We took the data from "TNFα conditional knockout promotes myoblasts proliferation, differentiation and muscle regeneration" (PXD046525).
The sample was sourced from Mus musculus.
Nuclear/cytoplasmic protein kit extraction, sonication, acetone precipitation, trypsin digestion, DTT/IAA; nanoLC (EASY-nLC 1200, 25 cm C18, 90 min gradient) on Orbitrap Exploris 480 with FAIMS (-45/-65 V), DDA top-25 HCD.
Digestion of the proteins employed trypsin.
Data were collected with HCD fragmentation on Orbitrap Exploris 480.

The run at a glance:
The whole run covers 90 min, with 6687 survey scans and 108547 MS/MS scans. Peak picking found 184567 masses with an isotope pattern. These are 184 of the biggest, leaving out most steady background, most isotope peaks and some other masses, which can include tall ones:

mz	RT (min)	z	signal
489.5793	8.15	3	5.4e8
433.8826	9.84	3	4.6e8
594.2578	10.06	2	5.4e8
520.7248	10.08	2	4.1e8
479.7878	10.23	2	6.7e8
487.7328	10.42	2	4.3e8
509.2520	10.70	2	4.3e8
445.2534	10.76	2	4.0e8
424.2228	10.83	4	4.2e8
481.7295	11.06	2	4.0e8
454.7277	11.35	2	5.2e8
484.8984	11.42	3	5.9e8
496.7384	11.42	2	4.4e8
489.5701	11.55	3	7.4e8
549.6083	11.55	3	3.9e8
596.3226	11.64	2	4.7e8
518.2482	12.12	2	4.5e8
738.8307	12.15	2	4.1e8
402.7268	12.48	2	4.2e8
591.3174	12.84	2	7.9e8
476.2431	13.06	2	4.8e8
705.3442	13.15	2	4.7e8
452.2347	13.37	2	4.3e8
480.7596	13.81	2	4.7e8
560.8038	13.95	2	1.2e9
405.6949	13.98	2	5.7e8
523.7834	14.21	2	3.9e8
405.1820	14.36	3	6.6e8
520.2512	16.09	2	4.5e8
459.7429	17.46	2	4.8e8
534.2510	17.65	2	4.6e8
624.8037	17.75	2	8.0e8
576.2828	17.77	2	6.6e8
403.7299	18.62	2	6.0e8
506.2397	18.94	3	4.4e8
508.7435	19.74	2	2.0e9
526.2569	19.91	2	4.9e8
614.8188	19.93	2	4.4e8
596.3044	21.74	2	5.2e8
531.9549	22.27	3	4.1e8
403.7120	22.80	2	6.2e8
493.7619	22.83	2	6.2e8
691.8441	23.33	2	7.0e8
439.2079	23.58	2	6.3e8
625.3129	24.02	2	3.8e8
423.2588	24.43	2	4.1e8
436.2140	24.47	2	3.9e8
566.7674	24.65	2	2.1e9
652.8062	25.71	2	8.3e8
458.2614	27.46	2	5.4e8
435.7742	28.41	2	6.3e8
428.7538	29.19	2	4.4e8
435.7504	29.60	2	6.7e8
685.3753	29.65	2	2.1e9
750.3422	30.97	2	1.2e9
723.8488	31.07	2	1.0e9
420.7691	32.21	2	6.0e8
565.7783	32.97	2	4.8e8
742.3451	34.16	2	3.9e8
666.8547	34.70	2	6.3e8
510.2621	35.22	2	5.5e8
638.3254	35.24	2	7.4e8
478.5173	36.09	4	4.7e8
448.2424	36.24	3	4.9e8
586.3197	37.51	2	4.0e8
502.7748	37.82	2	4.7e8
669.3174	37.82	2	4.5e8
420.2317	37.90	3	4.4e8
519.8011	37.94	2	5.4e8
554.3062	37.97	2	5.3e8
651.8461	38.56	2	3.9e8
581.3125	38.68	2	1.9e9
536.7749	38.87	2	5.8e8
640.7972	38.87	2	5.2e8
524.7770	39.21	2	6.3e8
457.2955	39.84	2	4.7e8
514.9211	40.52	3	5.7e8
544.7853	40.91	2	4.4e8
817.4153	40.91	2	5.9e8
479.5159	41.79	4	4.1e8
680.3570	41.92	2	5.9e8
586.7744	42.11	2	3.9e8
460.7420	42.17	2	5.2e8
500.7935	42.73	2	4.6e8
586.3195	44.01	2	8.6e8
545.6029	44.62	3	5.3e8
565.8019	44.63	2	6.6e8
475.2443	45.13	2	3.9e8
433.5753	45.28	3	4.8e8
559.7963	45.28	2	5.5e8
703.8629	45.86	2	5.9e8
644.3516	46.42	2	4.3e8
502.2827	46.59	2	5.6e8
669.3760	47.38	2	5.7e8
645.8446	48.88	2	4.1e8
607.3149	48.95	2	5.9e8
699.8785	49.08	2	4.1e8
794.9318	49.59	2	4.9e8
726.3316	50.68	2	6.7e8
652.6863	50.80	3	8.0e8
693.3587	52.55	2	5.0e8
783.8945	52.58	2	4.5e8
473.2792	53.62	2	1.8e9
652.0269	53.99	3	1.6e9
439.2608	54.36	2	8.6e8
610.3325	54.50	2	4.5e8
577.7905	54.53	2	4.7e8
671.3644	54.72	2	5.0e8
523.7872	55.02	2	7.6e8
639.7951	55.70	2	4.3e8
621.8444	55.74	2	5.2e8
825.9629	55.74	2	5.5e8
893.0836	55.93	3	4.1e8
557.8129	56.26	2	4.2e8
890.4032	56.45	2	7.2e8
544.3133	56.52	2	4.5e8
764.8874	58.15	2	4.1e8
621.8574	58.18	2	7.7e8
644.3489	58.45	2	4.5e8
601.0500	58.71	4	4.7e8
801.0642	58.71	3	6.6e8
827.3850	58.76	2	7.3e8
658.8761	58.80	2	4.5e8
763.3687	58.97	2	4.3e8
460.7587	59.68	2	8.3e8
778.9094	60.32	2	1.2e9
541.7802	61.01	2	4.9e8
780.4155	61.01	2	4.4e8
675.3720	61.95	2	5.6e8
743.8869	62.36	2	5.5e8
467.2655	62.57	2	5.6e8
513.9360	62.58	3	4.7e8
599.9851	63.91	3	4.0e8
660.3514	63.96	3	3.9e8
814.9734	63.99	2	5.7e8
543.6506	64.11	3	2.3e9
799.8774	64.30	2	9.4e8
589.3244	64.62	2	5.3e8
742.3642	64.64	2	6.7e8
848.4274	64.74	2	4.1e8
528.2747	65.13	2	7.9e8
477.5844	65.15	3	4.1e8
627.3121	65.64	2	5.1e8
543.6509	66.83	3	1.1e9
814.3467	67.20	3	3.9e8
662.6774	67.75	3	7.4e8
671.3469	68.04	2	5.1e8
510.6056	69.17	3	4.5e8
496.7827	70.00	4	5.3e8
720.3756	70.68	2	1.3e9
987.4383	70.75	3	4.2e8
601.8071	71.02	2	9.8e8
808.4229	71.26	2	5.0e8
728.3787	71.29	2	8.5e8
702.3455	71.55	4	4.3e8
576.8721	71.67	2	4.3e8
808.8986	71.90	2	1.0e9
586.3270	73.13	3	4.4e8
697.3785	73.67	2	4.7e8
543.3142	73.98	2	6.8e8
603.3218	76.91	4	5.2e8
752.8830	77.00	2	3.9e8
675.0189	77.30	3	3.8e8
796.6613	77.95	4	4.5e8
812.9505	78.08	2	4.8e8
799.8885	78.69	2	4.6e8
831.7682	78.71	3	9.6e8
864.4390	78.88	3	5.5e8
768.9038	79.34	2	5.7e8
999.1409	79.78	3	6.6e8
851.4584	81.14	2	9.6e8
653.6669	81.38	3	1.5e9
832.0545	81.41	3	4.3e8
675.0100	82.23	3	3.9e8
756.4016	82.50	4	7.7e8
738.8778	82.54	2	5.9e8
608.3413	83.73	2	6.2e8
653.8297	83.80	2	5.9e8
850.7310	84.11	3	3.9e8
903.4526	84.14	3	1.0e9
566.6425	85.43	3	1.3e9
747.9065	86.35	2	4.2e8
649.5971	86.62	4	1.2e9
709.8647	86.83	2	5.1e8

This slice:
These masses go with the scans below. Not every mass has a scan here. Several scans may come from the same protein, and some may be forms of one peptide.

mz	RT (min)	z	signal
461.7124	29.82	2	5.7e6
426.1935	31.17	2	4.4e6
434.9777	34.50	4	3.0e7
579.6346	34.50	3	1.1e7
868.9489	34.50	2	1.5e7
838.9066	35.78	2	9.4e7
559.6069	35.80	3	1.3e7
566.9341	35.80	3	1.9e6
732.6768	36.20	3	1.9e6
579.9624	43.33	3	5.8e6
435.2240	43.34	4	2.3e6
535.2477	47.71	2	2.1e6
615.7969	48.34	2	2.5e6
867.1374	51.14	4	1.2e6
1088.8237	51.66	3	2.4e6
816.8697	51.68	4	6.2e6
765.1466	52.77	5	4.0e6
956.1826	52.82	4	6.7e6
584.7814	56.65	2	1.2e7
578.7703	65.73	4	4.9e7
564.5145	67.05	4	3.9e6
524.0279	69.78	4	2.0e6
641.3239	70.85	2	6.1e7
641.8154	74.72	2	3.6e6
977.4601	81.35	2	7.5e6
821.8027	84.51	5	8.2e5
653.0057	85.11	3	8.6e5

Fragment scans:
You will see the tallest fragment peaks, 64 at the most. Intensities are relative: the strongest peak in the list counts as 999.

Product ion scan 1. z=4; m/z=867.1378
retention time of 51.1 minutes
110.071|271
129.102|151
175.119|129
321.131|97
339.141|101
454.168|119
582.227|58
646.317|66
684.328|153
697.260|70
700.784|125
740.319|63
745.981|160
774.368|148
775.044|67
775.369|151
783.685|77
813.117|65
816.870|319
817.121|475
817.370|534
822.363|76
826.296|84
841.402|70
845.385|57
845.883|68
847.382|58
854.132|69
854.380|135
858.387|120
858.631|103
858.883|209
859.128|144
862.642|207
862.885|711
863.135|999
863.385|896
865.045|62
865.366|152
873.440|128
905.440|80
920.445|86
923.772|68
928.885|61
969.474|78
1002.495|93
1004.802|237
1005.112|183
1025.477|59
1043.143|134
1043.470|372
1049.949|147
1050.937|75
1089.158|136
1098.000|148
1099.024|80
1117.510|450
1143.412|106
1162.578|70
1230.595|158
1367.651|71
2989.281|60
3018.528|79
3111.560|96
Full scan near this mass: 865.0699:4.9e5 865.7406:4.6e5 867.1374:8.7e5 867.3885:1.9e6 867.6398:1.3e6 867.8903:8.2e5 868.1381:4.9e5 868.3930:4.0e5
Shortlist:
* SNHDGADETSEKEQQEAIEHIDEVQNEIDR - 0.99
Source protein: a variant or close relative of Protein SET (Set, Q9EQU5)
What each peak is:
mz,ion
110.071,imm. H
175.119,y1
321.131,b3-H2O
339.141,b3
454.168,b4
582.227,b6
646.317,y5
684.328,y11++
697.260,b7
700.784,b13++
745.981,b20+++
774.368,y6
775.044,y19+++
783.685,b21+++
816.870,y28++++
817.121,y28++++ isotope
817.370,y28++++ 2nd isotope
826.296,b8
845.385,y29++++
862.642,parent-H2O++++
862.885,parent-NH3++++
863.135,parent-NH3++++ isotope
863.385,parent-NH3++++ 2nd isotope
865.045,b23+++
873.440,y7
905.440,y15++
923.772,y23+++
928.885,b17++
969.474,y16++
1002.495,y8
1004.802,y26+++
1043.143,y27+++
1043.470,y27+++ isotope
1049.949,b19++
1098.000,y18++
1117.510,y9
1143.412,b11
1230.595,y10
1367.651,y11

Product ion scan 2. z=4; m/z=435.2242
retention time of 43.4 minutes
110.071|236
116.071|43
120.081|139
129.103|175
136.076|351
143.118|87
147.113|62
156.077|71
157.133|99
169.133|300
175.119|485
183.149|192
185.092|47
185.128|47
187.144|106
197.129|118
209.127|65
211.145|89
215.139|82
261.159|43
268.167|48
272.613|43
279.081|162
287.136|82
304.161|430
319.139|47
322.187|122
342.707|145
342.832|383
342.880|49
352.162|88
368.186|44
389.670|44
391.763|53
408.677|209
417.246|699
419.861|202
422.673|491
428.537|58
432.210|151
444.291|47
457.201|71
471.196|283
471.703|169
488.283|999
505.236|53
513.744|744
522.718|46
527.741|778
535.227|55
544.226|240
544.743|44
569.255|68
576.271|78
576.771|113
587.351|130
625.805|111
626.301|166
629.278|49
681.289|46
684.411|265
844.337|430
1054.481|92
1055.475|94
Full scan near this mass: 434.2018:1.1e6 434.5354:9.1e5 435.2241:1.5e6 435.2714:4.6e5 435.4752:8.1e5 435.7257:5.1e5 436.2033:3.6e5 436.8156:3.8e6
Shortlist:
* YGAHN[Deamidated]YHPLPVALER - 0.90
Source protein: Ornithine aminotransferase, mitochondrial (Oat, P29758)
What each peak is:
mz,ion
110.071,imm. H
136.076,imm. Y
157.133,AL-CO internal
169.133,PV-CO internal
175.119,y1
183.149,PL-CO internal
185.128,AL internal
197.129,PV internal
209.127,y3++
211.145,PL internal
268.167,PVA internal
272.613,b5++
287.136,y2-NH3
304.161,y2
342.707,y6++
352.162,b9+++
417.246,y3
422.673,b7++
471.196,b8++
488.283,y4
527.741,b9++
576.271,b10++
587.351,y5
625.805,b11++
626.301,b11++ isotope
684.411,y6
844.337,b7
1054.481,b9

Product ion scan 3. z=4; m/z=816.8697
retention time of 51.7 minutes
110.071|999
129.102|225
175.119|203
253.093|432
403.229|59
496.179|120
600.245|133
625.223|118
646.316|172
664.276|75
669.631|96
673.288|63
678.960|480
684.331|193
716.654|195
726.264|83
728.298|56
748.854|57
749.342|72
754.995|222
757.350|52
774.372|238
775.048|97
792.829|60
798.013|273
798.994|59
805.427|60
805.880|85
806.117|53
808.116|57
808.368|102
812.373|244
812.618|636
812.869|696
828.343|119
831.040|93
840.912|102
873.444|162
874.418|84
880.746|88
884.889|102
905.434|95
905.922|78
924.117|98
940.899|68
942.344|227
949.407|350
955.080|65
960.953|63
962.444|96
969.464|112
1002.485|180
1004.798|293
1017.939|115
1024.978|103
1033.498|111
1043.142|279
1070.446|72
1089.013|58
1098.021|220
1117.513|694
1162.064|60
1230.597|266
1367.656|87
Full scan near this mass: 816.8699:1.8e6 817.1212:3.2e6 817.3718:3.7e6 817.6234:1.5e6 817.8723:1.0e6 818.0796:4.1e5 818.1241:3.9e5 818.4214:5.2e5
Against scan 1, this peptide measures about 201.07 Da lighter. The peaks in common include that scan's y11, y11++, y15++, y16++, y18++, y19+++, y26+++ and y27+++. Shifted by that mass, divided by the ion's charge: scan 1's b4 to 253.093 (b2 here), b7 to 496.179 (b5 here), b8 to 625.223 (b6 here), b11 to 942.344 (b9 here), b13++ to 600.245 (b11++ here).
Shortlist:
* HDGADETSEKEQQEAIEHIDEVQNEIDR - 0.99
Source protein: a variant or close relative of Protein SET (Set, Q9EQU5)
What each peak is:
mz,ion
110.071,imm. H
175.119,y1
253.093,b2
403.229,y3
496.179,b5
600.245,b11++
625.223,b6
646.316,y5
664.276,b12++
678.960,b18+++
684.331,y11++
716.654,b19+++
726.264,b7
728.298,b13++
748.854,y12++
754.995,b20+++
757.350,y6-NH3
774.372,y6
775.048,y19+++
792.829,b14++
798.013,b21+++
812.373,parent-H2O++++
812.618,parent-NH3++++
812.869,parent-NH3++++ isotope
828.343,b15++
831.040,b22+++
840.912,y14++
873.444,y7
880.746,y22+++
884.889,b16++
905.434,y15++
940.899,b17-NH3++
942.344,b9
949.407,b17++
960.953,y16-NH3++
969.464,y16++
1002.485,y8
1004.798,y26+++
1017.939,b18++
1024.978,y17-NH3++
1033.498,y17++
1043.142,y27+++
1070.446,b10
1089.013,y18-H2O++
1098.021,y18++
1117.513,y9
1162.064,y19++
1230.597,y10
1367.656,y11

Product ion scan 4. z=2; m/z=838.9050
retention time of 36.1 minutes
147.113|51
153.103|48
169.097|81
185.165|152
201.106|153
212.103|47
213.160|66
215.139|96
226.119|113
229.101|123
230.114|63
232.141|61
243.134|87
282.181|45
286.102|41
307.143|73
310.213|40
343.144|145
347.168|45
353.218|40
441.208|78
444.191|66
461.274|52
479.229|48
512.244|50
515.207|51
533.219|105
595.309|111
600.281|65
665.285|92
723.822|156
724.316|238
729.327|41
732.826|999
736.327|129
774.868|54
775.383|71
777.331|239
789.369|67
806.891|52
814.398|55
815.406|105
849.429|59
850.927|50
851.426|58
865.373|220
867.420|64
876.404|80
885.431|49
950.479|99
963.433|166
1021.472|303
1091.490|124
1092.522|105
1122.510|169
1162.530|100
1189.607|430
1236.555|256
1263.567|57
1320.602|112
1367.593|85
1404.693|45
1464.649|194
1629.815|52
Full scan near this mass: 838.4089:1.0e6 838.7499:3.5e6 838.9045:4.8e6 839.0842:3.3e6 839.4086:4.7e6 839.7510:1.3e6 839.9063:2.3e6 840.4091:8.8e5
Shortlist:
* VLPMNTGVEAGETAC[Carbamidomethyl]K - 0.99
Source protein: Ornithine aminotransferase, mitochondrial (Oat, P29758)
What each peak is:
mz,ion
147.113,y1
185.165,a2
201.106,PM-CO internal
213.160,b2
229.101,PM internal
307.143,y2
310.213,b3
343.144,PMN internal
444.191,PMNT internal
479.229,y4
600.281,PMNTGV internal
723.822,y14-H2O++
724.316,y14-NH3++
732.826,y14++
736.327,y7
789.369,y15++
865.373,y8
1122.510,y11
1236.555,y12
1367.593,y13
1464.649,y14
Probably mixed in: EILGTAQSVGC[Carbamidomethyl]NVDGR [z=2] - y2 232.141, b2 243.134, y3 347.168, y7 777.331, y8 876.404, y9 963.433, y10 1091.490, y11 1162.530, y12 1263.567, y13 1320.602

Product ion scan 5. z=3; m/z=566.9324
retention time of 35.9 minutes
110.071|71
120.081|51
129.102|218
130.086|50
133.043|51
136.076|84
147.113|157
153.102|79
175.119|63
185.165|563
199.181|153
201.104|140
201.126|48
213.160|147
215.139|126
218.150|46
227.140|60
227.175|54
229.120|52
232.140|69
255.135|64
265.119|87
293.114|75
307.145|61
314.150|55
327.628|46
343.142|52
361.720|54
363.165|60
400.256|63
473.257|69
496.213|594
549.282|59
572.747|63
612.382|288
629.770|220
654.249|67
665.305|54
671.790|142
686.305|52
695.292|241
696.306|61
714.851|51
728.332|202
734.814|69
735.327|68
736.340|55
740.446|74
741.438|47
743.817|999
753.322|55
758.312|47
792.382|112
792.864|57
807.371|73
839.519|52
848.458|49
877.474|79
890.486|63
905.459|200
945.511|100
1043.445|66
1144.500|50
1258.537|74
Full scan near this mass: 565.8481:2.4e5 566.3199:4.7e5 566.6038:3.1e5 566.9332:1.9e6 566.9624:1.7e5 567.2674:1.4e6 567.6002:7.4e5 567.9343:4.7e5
Against scan 4, the neutral mass is about 21.98 Da heavier. Recurring here: scan 4's b2, y1, y2 and y7. Shifted by that mass, divided by the ion's charge: that scan's y11 to 1144.500, y12 to 1258.537, y14++ to 743.817.
Shortlist:
* VLPMNTGVEAGETAC[Carbamidomethyl]K + a sodium ion in place of a proton (+21.982 Da) (site open) - 0.90
Source protein: Ornithine aminotransferase, mitochondrial (Oat, P29758)
What each peak is:
mz,ion
129.102,y1-H2O
130.086,y1-NH3
133.043,imm. C(cam)
147.113,y1
185.165,a2
213.160,b2
307.145,y2
343.142,PMN internal
496.213,y14+++
572.747,y11++
629.770,y12++
665.305,y6
695.292,y13++
734.814,y14-H2O++
736.340,y7
743.817,y14++
1043.445,y10
1144.500,y11
1258.537,y12

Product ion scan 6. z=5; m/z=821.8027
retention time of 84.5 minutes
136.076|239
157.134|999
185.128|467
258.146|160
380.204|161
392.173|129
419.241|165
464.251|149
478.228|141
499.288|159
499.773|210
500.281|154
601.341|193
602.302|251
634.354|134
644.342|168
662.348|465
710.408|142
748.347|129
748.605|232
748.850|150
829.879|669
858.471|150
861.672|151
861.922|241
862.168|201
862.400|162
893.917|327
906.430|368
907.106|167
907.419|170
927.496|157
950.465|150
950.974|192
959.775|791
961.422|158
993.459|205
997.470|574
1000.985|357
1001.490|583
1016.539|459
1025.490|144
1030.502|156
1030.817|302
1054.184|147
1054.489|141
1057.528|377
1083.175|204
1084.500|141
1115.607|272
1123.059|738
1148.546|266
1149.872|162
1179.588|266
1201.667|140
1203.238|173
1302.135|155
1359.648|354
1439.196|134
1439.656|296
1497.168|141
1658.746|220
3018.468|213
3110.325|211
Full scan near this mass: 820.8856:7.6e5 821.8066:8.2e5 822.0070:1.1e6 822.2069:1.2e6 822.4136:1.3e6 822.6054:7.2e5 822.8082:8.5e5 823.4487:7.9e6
Shortlist:
* ALSGGLYPVSAVLC[Carbamidomethyl]DDEIMLTIKPGEHGSTYGGNPLGC[Carbamidomethyl]R - 0.99
Source protein: Ornithine aminotransferase, mitochondrial (Oat, P29758)
What each peak is:
mz,ion
136.076,imm. Y
157.134,a2
185.128,b2
258.146,LSG internal
392.173,y3
499.288,b6
602.302,y5
634.354,a7
644.342,b7-H2O
662.348,b7
829.879,y16++
858.471,b9
893.917,y17++
906.430,y25+++
927.496,b10-H2O
950.465,y18++
950.974,y18++ isotope
959.775,y26+++
993.459,y9
997.470,y27+++
1000.985,y19++
1001.490,y19++ isotope
1016.539,b11
1030.502,y28+++
1054.184,y29+++
1057.528,y20++
1083.175,y30+++
1115.607,b12
1123.059,y21++
1148.546,y32+++
1179.588,y22++
1658.746,y16

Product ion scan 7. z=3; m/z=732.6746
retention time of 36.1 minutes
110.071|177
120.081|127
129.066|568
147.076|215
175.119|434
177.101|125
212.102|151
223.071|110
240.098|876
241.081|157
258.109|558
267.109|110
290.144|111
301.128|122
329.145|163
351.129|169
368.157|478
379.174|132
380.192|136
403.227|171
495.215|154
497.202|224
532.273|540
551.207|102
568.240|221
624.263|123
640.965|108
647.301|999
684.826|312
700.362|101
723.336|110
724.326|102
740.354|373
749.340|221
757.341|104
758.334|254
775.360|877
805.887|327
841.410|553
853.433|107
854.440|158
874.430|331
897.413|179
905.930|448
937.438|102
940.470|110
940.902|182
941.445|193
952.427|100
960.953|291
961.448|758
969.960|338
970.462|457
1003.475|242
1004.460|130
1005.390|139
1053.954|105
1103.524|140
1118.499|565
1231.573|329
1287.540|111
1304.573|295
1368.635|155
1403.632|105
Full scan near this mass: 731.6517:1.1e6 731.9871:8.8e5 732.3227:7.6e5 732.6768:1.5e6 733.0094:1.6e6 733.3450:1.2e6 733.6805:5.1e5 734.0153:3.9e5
Shortlist:
* EQQEAIEHIDEVQN[Deamidated]EIDR - 0.99
Source protein: Protein SET (Set, Q9EQU5)
What each peak is:
mz,ion
110.071,imm. H
175.119,y1
240.098,b2-H2O
241.081,b2-NH3
258.109,b2
267.109,EH internal
290.144,y2
329.145,QEA internal
368.157,b3-H2O
379.174,y6-H2O++
380.192,IEH internal
403.227,y3
497.202,b4-H2O
532.273,y4
568.240,b5-H2O
647.301,y5
684.826,y11++
749.340,y12++
757.341,y6-H2O
758.334,y6-NH3
775.360,y6
805.887,y13++
841.410,y14++
874.430,y7
897.413,y15-NH3++
905.930,y15++
960.953,y16-H2O++
961.448,y16-NH3++
969.960,y16++
970.462,y16++ isotope
1003.475,y8
1118.499,y9
1231.573,y10
1304.573,b11-H2O
1368.635,y11
1403.632,b12-H2O

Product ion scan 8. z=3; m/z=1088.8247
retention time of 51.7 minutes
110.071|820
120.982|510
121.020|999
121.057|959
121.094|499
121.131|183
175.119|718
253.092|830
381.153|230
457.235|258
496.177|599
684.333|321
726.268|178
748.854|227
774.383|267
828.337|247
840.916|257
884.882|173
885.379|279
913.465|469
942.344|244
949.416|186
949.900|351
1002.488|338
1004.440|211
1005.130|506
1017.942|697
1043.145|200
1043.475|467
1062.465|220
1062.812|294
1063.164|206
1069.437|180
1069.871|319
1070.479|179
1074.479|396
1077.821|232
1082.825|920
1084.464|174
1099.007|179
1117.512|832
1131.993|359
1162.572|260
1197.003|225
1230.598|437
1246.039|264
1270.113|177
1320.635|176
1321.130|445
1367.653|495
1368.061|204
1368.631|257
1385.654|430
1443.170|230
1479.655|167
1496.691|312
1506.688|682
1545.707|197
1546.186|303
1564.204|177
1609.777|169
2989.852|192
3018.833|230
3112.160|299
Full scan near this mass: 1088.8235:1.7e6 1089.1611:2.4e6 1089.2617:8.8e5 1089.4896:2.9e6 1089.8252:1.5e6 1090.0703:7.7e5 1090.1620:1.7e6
Same neutral mass as scan 3, in a different charge state and at about the same time. The peaks in common include scan 3's y6, y8, y9, y10, y11, y11++, y12++ and y14++.
Shortlist:
* HDGADETSEKEQQEAIEHIDEVQNEIDR - 0.99
Source protein: a variant or close relative of Protein SET (Set, Q9EQU5)
What each peak is:
mz,ion
110.071,imm. H
175.119,y1
253.092,b2
381.153,b4
496.177,b5
684.333,y11++
726.268,b7
748.854,y12++
774.383,y6
828.337,b15++
840.916,y14++
884.882,b16++
885.379,b16++ isotope
942.344,b9
949.416,b17++
1002.488,y8
1017.942,b18++
1074.479,b19++
1082.825,parent-H2O+++
1117.512,y9
1131.993,b20++
1230.598,y10
1246.039,b22++
1270.113,y21++
1320.635,y22++
1321.130,y22++ isotope
1367.653,y11
1479.655,y12-NH3
1496.691,y12
1506.688,y26++
1564.204,y27++
1609.777,y13

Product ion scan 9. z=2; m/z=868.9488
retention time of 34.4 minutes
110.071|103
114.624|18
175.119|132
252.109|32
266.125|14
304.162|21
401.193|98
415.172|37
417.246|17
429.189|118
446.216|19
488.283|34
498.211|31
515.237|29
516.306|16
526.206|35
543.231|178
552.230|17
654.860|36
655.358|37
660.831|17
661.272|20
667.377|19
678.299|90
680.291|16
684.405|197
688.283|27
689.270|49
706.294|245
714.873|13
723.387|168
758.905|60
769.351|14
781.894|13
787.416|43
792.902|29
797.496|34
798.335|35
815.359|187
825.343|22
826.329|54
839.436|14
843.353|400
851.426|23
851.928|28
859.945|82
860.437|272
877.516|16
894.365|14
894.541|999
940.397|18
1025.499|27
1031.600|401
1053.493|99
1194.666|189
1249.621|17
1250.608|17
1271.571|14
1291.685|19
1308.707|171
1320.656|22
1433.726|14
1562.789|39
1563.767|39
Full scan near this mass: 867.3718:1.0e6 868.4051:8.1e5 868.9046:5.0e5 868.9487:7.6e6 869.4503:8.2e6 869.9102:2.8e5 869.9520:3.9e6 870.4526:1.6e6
Relative to scan 2, the neutral mass is about 0.98 Da lighter. Recurring here: that scan's y1, y2, y3, y4 and y6. Moved by the same mass: scan 2's b7 to 843.353, b9 to 1053.493.
Shortlist:
* YGAHNYHPLPVALER - 0.99
Source protein: Ornithine aminotransferase, mitochondrial (Oat, P29758)
What each peak is:
mz,ion
110.071,imm. H
175.119,y1
252.109,HN internal
266.125,GAH internal
304.162,y2
401.193,a4
415.172,HNY internal
417.246,y3
429.189,b4
488.283,y4
515.237,a5
516.306,y9++
526.206,b5-NH3
543.231,b5
552.230,HNYH internal
654.860,y11++
655.358,y11++ isotope
660.831,b12++
667.377,y6-NH3
678.299,a6
684.405,y6
688.283,b6-H2O
689.270,b6-NH3
706.294,b6
714.873,y12-NH3++
723.387,y12++
758.905,y13++
781.894,b14++
787.416,y14++
797.496,y7
815.359,a7
825.343,b7-H2O
826.329,b7-NH3
843.353,b7
859.945,parent-H2O++
860.437,parent-NH3++
877.516,y8-NH3
894.541,y8
1025.499,a9
1031.600,y9
1053.493,b9
1194.666,y10
1249.621,b11
1291.685,y11-NH3
1308.707,y11
1320.656,b12
1433.726,b13
1562.789,b14

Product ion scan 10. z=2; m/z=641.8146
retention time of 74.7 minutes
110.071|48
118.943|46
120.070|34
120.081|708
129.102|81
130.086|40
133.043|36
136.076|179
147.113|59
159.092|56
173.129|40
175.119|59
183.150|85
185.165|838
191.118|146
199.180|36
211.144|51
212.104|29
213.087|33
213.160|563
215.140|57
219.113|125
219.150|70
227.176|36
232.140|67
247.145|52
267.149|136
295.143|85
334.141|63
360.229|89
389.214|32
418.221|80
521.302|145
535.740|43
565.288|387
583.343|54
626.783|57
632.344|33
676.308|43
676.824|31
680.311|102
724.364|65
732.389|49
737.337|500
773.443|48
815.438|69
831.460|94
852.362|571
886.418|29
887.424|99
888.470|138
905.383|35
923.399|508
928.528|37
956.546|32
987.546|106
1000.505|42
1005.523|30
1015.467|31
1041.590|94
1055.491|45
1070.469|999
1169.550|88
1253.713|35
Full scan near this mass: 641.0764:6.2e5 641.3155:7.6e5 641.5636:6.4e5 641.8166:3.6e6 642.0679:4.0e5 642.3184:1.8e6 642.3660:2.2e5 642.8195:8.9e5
Shortlist:
* IVFADGN[Deamidated]FWGR - 0.99
Source protein: Ornithine aminotransferase, mitochondrial (Oat, P29758)
What each peak is:
mz,ion
120.081,imm. F
159.092,imm. W
175.119,y1
185.165,a2
191.118,FA-CO internal
213.160,b2
219.113,FA internal
219.150,VF-CO internal
232.140,y2
247.145,VF internal
334.141,FAD internal
360.229,b3
418.221,y3
535.740,y9++
565.288,y4
680.311,y5
737.337,y6
852.362,y7
905.383,y8-H2O
923.399,y8
1070.469,y9
1169.550,y10

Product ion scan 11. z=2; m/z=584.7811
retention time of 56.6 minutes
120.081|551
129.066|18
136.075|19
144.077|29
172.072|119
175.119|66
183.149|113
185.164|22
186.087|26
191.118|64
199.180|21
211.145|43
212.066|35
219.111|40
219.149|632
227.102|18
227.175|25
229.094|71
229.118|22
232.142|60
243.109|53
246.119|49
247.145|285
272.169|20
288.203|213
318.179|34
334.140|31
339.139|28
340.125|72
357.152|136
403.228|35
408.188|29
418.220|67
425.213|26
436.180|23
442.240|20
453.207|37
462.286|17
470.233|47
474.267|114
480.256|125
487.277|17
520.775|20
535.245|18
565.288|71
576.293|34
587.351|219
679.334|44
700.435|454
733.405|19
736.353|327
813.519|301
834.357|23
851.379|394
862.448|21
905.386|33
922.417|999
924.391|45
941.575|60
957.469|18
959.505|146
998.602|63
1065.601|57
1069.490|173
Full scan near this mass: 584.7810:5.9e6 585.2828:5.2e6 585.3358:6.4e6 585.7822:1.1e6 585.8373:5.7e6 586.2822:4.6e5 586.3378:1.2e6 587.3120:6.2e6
Compared with scan 10, this peptide measures about 114.07 Da lighter. Recurring here: scan 10's y1, y2, y3 and y4.
Shortlist:
* VFADGNFWGR - 0.99
Source protein: Ornithine aminotransferase, mitochondrial (Oat, P29758)
What each peak is:
mz,ion
120.081,imm. F
144.077,GN-CO internal
172.072,GN internal
175.119,y1
191.118,FA-CO internal
219.111,FA internal
219.149,a2
232.142,y2
247.145,b2
318.179,b3
334.140,FAD internal
418.220,y3
535.245,y9++
565.288,y4
679.334,y5
736.353,y6
834.357,y7-NH3
851.379,y7
905.386,y8-NH3
922.417,y8
1069.490,y9

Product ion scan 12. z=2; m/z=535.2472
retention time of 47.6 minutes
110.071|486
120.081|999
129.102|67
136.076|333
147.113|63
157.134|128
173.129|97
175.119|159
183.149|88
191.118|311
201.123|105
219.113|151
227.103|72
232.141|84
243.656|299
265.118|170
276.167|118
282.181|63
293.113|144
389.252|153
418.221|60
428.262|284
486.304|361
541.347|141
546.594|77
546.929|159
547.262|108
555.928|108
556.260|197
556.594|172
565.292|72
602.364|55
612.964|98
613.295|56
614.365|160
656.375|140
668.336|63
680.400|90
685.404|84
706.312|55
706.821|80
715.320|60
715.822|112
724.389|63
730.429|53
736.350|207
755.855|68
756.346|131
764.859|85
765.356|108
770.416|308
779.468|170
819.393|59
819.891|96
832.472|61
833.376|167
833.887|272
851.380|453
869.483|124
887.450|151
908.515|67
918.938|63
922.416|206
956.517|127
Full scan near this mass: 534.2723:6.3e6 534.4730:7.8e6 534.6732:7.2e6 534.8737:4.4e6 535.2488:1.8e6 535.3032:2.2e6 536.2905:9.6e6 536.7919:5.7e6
Compared with scan 11, this peptide measures about 99.07 Da lighter. Recurring here: that scan's y1, y2, y3, y4, y6, y7 and y8. Shifted by that mass: that scan's b3 to 219.113 (b2 here).
Shortlist:
* FADGNFWGR - 0.99
Source protein: Ornithine aminotransferase, mitochondrial (Oat, P29758)
What each peak is:
mz,ion
120.081,imm. F
175.119,y1
191.118,a2
219.113,b2
232.141,y2
418.221,y3
565.292,y4
736.350,y6
833.376,y7-H2O
851.380,y7
922.416,y8

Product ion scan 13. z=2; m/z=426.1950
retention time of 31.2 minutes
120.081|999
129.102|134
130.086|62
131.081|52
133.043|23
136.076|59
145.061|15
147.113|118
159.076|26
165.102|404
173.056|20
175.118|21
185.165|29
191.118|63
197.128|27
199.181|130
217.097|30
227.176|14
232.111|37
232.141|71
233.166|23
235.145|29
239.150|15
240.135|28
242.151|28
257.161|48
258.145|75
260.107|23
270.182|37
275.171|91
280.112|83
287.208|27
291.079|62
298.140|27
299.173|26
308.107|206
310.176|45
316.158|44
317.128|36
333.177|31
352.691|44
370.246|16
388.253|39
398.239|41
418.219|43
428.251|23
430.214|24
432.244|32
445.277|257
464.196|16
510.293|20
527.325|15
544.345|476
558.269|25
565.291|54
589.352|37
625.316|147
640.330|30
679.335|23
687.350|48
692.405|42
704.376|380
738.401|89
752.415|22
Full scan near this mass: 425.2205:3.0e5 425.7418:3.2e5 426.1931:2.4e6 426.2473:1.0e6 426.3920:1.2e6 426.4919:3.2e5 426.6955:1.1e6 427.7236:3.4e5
Relative to scan 12, this peptide measures about 218.10 Da lighter. The peaks in common include scan 12's y1, y2, y3 and y4.
Shortlist:
* DGNFWGR - 0.70
Source protein: Ornithine aminotransferase, mitochondrial (Oat, P29758), if the peptide is right
What each peak is:
mz,ion
120.081,imm. F
145.061,a2
173.056,b2
175.118,y1
232.141,y2
418.219,y3
565.291,y4
679.335,y5

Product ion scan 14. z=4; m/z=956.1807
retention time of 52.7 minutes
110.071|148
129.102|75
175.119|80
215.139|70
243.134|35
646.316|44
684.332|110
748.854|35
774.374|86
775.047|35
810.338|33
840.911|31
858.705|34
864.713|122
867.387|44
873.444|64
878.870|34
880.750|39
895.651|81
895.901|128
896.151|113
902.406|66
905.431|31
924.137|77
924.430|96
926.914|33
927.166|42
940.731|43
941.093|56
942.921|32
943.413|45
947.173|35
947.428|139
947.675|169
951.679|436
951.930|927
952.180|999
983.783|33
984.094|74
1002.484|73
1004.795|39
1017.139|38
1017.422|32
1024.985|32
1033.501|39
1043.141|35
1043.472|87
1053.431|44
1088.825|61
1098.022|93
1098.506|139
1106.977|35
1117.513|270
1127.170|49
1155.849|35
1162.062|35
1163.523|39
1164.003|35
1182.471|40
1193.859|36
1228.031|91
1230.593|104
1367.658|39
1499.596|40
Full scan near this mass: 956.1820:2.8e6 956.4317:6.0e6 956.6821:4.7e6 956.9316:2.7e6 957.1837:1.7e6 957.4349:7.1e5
Relative to scan 1, the neutral mass is about 356.17 Da heavier. Shared peaks include that scan's y10, y11, y11++, y15++, y18++, y19+++, y26+++ and y27+++. Shifted by that mass, divided by the ion's charge: that scan's b4 to 810.338 (b7 here), b7 to 1053.431 (b10 here), b8 to 1182.471 (b11 here), b11 to 1499.596 (b14 here), b13++ to 878.870 (b16++ here).
Shortlist:
* ELNSNHDGADETSEKEQQEAIEHIDEVQNEIDR - 0.99
Source protein: a variant or close relative of Protein SET (Set, Q9EQU5)
What each peak is:
mz,ion
110.071,imm. H
175.119,y1
215.139,a2
243.134,b2
646.316,y5
684.332,y11++
748.854,y12++
774.374,y6
775.047,y19+++
810.338,b7
840.911,y14++
864.713,b23+++
873.444,y7
878.870,b16++
880.750,y22+++
895.651,y31++++
895.901,y31++++ isotope
896.151,y31++++ 2nd isotope
902.406,b24+++
905.431,y15++
940.731,b25+++
951.679,parent-H2O++++
951.930,parent-NH3++++
952.180,parent-NH3++++ isotope
1002.484,y8
1004.795,y26+++
1024.985,y17-NH3++
1033.501,y17++
1043.141,y27+++
1043.472,y27+++ isotope
1053.431,b10
1088.825,y28+++
1098.022,y18++
1106.977,b20++
1117.513,y9
1155.849,y30+++
1162.062,y19++
1163.523,b21++
1182.471,b11
1193.859,y31+++
1228.031,b22++
1230.593,y10
1367.658,y11
1499.596,b14

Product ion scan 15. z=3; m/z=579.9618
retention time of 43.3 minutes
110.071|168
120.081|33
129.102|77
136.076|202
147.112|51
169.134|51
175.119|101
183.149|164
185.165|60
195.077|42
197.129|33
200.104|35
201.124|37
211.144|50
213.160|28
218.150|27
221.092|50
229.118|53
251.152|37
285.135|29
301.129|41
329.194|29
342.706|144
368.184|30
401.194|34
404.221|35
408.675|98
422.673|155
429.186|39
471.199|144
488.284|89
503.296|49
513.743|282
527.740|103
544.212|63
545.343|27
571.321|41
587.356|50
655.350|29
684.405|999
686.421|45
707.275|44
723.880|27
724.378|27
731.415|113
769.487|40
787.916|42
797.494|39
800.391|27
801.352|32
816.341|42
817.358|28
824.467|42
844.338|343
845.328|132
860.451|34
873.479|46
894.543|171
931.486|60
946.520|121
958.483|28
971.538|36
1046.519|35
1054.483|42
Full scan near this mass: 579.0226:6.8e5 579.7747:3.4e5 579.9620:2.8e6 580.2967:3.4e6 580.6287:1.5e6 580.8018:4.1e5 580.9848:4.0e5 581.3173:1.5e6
Same neutral mass as scan 2, at another charge and at about the same time. Recurring here: that scan's b8++, b9, b9++, y1, y4, y5, y6 and y6++.
Shortlist:
* YGAHN[Deamidated]YHPLPVALER - 0.99
Source protein: Ornithine aminotransferase, mitochondrial (Oat, P29758)
What each peak is:
mz,ion
110.071,imm. H
136.076,imm. Y
169.134,PV-CO internal
175.119,y1
183.149,PL-CO internal
197.129,PV internal
211.144,PL internal
221.092,b2
301.129,YH internal
342.706,y6++
401.194,a4
422.673,b7++
429.186,b4
471.199,b8++
488.284,y4
527.740,b9++
544.212,b5
587.356,y5
655.350,y11++
684.405,y6
707.275,b6
723.880,y12++
724.378,y12++ isotope
787.916,y14++
797.494,y7
816.341,a7
844.338,b7
894.543,y8
1054.483,b9

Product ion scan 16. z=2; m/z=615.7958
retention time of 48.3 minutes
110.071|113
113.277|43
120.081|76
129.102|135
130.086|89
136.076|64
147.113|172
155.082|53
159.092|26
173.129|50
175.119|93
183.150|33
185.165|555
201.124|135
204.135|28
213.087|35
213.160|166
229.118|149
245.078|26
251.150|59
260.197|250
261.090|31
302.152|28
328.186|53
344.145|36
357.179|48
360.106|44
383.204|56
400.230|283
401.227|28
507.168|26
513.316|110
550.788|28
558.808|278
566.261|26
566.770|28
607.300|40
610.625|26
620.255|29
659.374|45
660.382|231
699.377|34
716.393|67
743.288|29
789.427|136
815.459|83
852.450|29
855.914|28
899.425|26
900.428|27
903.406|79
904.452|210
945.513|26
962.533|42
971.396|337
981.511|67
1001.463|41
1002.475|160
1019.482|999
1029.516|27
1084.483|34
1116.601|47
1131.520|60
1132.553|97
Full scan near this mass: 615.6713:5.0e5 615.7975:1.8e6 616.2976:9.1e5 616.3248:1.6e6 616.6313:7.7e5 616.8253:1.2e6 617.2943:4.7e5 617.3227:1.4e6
Shortlist:
* VEVTEFEDIK with a sodium ion in place of a proton (+21.982 Da) (unlocalised) - 0.90
Source protein: Protein SET (Set, Q9EQU5)
What each peak is:
mz,ion
120.081,imm. F
129.102,y1-H2O
130.086,y1-NH3
147.113,y1
201.124,a2
229.118,b2
260.197,y2
328.186,b3
566.261,y9++
903.406,y7
971.396,b8
1002.475,y8
1084.483,b9
1131.520,y9

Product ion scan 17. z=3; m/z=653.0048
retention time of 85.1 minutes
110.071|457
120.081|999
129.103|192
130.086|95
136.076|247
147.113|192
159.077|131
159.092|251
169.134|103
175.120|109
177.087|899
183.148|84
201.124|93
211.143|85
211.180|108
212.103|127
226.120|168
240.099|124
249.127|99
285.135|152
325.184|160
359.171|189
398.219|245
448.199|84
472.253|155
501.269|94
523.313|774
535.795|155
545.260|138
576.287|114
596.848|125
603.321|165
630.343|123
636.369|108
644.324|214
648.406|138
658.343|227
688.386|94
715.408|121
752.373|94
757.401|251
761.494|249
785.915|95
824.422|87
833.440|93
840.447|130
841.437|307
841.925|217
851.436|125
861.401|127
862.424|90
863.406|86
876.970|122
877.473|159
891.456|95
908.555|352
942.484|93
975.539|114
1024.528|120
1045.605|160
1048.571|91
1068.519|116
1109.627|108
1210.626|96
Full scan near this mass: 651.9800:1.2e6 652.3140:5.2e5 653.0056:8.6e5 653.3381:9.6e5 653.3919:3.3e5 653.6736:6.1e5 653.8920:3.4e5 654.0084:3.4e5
Shortlist:
* IPNFWVTTFVNHPQVSA - 0.99
Source protein: Protein SET (Set, Q9EQU5)
What each peak is:
mz,ion
110.071,imm. H
120.081,imm. F
159.077,y2-H2O
159.092,imm. W
177.087,y2
183.148,a2
211.143,b2
325.184,b3
359.171,PNF internal
448.199,NFW internal
472.253,b4
501.269,y5
630.343,a5
658.343,b5
752.373,y7
757.401,b6
833.440,y8-H2O
840.447,b7-H2O
841.437,b14++
851.436,y8
942.484,b8-NH3

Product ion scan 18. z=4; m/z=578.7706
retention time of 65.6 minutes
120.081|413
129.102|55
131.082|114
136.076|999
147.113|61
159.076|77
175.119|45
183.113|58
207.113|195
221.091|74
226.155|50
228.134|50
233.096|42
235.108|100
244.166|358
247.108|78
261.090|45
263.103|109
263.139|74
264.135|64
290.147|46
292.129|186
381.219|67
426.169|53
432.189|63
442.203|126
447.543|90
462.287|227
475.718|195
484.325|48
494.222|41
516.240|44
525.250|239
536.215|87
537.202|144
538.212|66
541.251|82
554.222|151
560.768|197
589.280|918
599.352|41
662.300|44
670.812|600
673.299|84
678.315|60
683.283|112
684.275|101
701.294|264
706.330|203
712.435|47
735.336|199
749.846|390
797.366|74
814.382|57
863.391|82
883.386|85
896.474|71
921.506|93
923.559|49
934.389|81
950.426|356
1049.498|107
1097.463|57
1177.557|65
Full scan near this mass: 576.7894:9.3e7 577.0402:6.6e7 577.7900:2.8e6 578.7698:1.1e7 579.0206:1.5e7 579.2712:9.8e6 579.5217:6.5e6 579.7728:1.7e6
Shortlist:
* QYFDFLSAYGAVSQGHC[Carbamidomethyl]HPK - 0.99
Source protein: Ornithine aminotransferase, mitochondrial (Oat, P29758)
What each peak is:
mz,ion
120.081,imm. F
129.102,y1-H2O
131.082,SA-CO internal
136.076,imm. Y
147.113,y1
159.076,SA internal
207.113,AY-CO internal
221.091,YG internal
226.155,y2-H2O
228.134,GAV internal
235.108,AY internal
244.166,y2
263.103,FD internal
264.135,a2
292.129,b2
381.219,y3
426.169,YFD internal
447.543,y12+++
475.718,y8++
516.240,y9-H2O++
525.250,y9++
536.215,b4-H2O
537.202,b4-NH3
541.251,y4
554.222,b4
560.768,y10++
589.280,y11++
662.300,y12-NH3++
670.812,y12++
673.299,a5
678.315,y5
683.283,b5-H2O
701.294,b5
706.330,y13++
735.336,y6
749.846,y14++
814.382,b6
863.391,y7
950.426,y8
1049.498,y9
1177.557,y11

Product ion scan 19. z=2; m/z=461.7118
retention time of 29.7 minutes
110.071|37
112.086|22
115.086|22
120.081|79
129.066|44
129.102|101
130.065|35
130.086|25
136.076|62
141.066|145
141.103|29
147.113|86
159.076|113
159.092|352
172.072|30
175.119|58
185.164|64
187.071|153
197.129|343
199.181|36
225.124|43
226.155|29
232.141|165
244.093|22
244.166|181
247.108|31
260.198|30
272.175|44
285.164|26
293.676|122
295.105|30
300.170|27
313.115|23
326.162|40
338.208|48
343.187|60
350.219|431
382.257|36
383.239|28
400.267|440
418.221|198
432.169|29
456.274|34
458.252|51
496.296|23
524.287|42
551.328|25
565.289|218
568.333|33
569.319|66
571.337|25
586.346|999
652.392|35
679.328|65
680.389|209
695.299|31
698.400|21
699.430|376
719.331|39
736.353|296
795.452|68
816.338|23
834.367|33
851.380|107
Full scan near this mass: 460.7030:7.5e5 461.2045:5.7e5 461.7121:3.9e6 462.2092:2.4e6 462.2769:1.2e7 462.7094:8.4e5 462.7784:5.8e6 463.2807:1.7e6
Against scan 12, the neutral mass is about 147.07 Da lighter. Shared peaks include that scan's y1, y2, y3, y4, y6 and y7.
Shortlist:
* ADGNFWGR - 0.99
Source protein: Ornithine aminotransferase, mitochondrial (Oat, P29758)
What each peak is:
mz,ion
112.086,imm. R-NH3
120.081,imm. F
159.076,a2
159.092,imm. W
175.119,y1
187.071,b2
232.141,y2
244.093,b3
418.221,y3
565.289,y4
679.328,y5
719.331,y6-NH3
736.353,y6
851.380,y7

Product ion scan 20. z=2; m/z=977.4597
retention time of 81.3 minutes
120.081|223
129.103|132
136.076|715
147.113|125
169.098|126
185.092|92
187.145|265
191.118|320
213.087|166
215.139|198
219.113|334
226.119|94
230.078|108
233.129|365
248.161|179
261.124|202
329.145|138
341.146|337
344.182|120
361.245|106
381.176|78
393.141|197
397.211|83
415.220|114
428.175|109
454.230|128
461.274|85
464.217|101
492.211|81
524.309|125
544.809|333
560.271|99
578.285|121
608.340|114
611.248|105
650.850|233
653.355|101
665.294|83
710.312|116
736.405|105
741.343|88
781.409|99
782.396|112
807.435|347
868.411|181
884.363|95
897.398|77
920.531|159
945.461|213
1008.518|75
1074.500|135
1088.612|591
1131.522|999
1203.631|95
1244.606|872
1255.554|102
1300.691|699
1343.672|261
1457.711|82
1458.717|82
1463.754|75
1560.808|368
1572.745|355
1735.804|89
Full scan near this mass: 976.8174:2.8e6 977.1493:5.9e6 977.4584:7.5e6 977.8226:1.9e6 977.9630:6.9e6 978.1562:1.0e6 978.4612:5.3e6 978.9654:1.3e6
Shortlist:
* AFYN[Deamidated]NVLGEYEEYITK - 0.65
* AFYNN[Deamidated]VLGEYEEYITK - 0.30
Localization is not certain.
Source protein: Ornithine aminotransferase, mitochondrial (Oat, P29758)
What each peak is (first sequence):
mz,ion
120.081,imm. F
129.103,y1-H2O
136.076,imm. Y
147.113,y1
187.145,IT-CO internal
191.118,a2
215.139,IT internal
219.113,b2
230.078,N[Deamidated]N internal
248.161,y2
329.145,N[Deamidated]NV internal
361.245,y3
393.141,YN[Deamidated]N internal
492.211,YN[Deamidated]NV internal
524.309,y4
611.248,b5
653.355,y5
710.312,b6
782.396,y6
868.411,y14++
945.461,y7
1074.500,y8
1131.522,y9
1244.606,y10
1343.672,y11
1457.711,y12
1458.717,y12 isotope
1572.745,y13
1735.804,y14

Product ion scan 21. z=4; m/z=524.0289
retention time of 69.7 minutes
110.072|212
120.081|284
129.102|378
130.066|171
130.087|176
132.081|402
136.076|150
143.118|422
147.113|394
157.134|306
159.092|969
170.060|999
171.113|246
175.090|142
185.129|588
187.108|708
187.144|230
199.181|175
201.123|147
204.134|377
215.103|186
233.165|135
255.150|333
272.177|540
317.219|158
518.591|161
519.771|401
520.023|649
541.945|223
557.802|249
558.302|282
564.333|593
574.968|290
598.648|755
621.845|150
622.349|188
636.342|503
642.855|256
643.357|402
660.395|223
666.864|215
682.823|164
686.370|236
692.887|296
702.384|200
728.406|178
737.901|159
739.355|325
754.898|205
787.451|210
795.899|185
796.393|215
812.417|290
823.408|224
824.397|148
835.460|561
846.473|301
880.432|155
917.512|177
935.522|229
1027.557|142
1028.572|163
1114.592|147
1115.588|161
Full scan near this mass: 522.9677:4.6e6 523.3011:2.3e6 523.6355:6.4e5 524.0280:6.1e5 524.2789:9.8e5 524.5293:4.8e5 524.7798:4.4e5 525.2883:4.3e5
Shortlist:
* WLAVDHEN[Deamidated]VRPDMVLLGK - 0.98
Source protein: Ornithine aminotransferase, mitochondrial (Oat, P29758)
What each peak is:
mz,ion
110.072,imm. H
129.102,y1-H2O
130.087,y1-NH3
147.113,y1
159.092,imm. W
187.108,y2-NH3
204.134,y2
272.177,a2
317.219,y3
519.771,parent-NH3++++
520.023,parent-NH3++++ isotope
541.945,y14+++
564.333,y10++
574.968,y15+++
598.648,y16+++
621.845,y11++
622.349,y11++ isotope
636.342,y17+++
686.370,y12++
754.898,y13++
812.417,y14++
880.432,b15-NH3++

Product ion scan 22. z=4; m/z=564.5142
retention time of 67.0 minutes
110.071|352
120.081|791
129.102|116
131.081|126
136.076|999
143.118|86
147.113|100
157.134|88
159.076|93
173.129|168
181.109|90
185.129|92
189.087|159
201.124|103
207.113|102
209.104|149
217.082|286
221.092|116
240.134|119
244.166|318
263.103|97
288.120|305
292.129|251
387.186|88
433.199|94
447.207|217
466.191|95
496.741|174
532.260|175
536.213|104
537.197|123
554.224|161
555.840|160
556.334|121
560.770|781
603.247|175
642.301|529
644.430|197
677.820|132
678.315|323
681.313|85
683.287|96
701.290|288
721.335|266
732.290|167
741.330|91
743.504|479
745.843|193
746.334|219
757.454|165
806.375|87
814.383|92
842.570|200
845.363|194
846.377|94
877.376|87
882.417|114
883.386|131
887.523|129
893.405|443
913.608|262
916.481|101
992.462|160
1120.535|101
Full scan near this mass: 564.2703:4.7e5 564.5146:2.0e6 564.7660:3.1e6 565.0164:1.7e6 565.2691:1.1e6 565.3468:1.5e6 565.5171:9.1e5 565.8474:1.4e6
Relative to scan 18, this peptide measures about 57.03 Da lighter. Recurring here: scan 18's b2, b4, b5, b6, y1 and y2. Moved by the same mass, divided by the ion's charge: scan 18's y6 to 678.315, y7 to 806.375, y8 to 893.405, y8++ to 447.207, y9++ to 496.741.
Shortlist:
* QYFDFLSAYGAVSQGHCHPK - 0.99
Source protein: Ornithine aminotransferase, mitochondrial (Oat, P29758)
What each peak is:
mz,ion
110.071,imm. H
120.081,imm. F
129.102,y1-H2O
131.081,SA-CO internal
136.076,imm. Y
147.113,y1
159.076,SA internal
173.129,LS-CO internal
201.124,LS internal
221.092,YG internal
244.166,y2
263.103,FD internal
292.129,b2
447.207,y8++
496.741,y9++
532.260,y10++
536.213,b4-H2O
537.197,b4-NH3
554.224,b4
560.770,y11++
642.301,y12++
677.820,y13++
678.315,y6
683.287,b5-H2O
701.290,b5
721.335,y14++
806.375,y7
814.383,b6
893.405,y8
1120.535,y11

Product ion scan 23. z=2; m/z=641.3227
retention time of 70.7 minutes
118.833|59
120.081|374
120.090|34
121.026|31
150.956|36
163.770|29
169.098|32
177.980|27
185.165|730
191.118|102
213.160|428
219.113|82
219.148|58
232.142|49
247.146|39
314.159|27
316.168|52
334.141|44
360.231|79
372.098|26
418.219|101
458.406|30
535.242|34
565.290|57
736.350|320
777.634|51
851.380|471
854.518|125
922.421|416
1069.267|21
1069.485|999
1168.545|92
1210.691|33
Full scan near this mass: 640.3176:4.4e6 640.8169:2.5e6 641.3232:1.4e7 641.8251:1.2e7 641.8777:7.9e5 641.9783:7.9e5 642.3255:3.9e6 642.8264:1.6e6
Compared with scan 10, the neutral mass is about 0.98 Da lighter. The peaks in common include scan 10's b2, b3, y2, y3 and y4. Shifted by that mass, divided by the ion's charge: scan 10's y6 to 736.350, y7 to 851.380, y8 to 922.421, y9 to 1069.485, y9++ to 535.242.
Shortlist:
* IVFADGNFWGR - 0.99
Source protein: Ornithine aminotransferase, mitochondrial (Oat, P29758)
What each peak is:
mz,ion
120.081,imm. F
185.165,a2
191.118,FA-CO internal
213.160,b2
219.113,FA internal
219.148,VF-CO internal
232.142,y2
247.146,VF internal
334.141,FAD internal
360.231,b3
418.219,y3
535.242,y9++
565.290,y4
736.350,y6
851.380,y7
922.421,y8
1069.485,y9
1168.545,y10

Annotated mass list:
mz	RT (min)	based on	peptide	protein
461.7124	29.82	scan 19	ADGNFWGR	Oat
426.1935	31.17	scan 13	DGNFWGR (uncertain)	Oat, if the peptide is right
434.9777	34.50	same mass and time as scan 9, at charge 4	YGAHNYHPLPVALER	Oat
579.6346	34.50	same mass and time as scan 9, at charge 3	YGAHNYHPLPVALER	Oat
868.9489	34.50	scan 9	YGAHNYHPLPVALER	Oat
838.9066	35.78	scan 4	VLPMNTGVEAGETAC[Carbamidomethyl]K	Oat
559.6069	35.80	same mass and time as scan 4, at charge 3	VLPMNTGVEAGETAC[Carbamidomethyl]K	Oat
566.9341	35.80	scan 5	VLPMNTGVEAGETAC[Carbamidomethyl]K with a sodium ion in place of a proton (+21.982 Da); the site is not settled	Oat
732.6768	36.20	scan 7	EQQEAIEHIDEVQN[Deamidated]EIDR	Set
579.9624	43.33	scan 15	YGAHN[Deamidated]YHPLPVALER	Oat
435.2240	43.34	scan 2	YGAHN[Deamidated]YHPLPVALER	Oat
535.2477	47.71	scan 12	FADGNFWGR	Oat
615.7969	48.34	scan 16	VEVTEFEDIK with a sodium ion in place of a proton (+21.982 Da) (unlocalised)	Set
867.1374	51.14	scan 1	SNHDGADETSEKEQQEAIEHIDEVQNEIDR	a variant or close relative of Set
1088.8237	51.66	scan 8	HDGADETSEKEQQEAIEHIDEVQNEIDR	a variant or close relative of Set
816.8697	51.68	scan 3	HDGADETSEKEQQEAIEHIDEVQNEIDR	a variant or close relative of Set
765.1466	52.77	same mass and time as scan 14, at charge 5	ELNSNHDGADETSEKEQQEAIEHIDEVQNEIDR	a variant or close relative of Set
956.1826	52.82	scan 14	ELNSNHDGADETSEKEQQEAIEHIDEVQNEIDR	a variant or close relative of Set
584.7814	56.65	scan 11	VFADGNFWGR	Oat
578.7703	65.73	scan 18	QYFDFLSAYGAVSQGHC[Carbamidomethyl]HPK	Oat
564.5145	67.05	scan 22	QYFDFLSAYGAVSQGHCHPK	Oat
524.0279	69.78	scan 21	WLAVDHEN[Deamidated]VRPDMVLLGK	Oat
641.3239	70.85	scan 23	IVFADGNFWGR	Oat
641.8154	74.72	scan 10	IVFADGN[Deamidated]FWGR	Oat
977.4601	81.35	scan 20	AFYN[Deamidated]NVLGEYEEYITK (site uncertain)	Oat
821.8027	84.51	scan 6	ALSGGLYPVSAVLC[Carbamidomethyl]DDEIMLTIKPGEHGSTYGGNPLGC[Carbamidomethyl]R	Oat
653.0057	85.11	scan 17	IPNFWVTTFVNHPQVSA	Set

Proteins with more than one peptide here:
- Scans 1, 3, 7, 8, 14, 16 and 17: 6 peptides of Protein SET (Set, Q9EQU5) or of its close relatives.
- Scans 2, 4, 5, 6, 9, 10, 11, 12, 15, 18, 19, 20, 21, 22 and 23: 10 peptides of Ornithine aminotransferase, mitochondrial (Oat, P29758). These scans cover residues 50-64, 77-96, 114-129, 136-151, 170-180 and 275-331 of its 439 residues. Scan 13 may belong here too.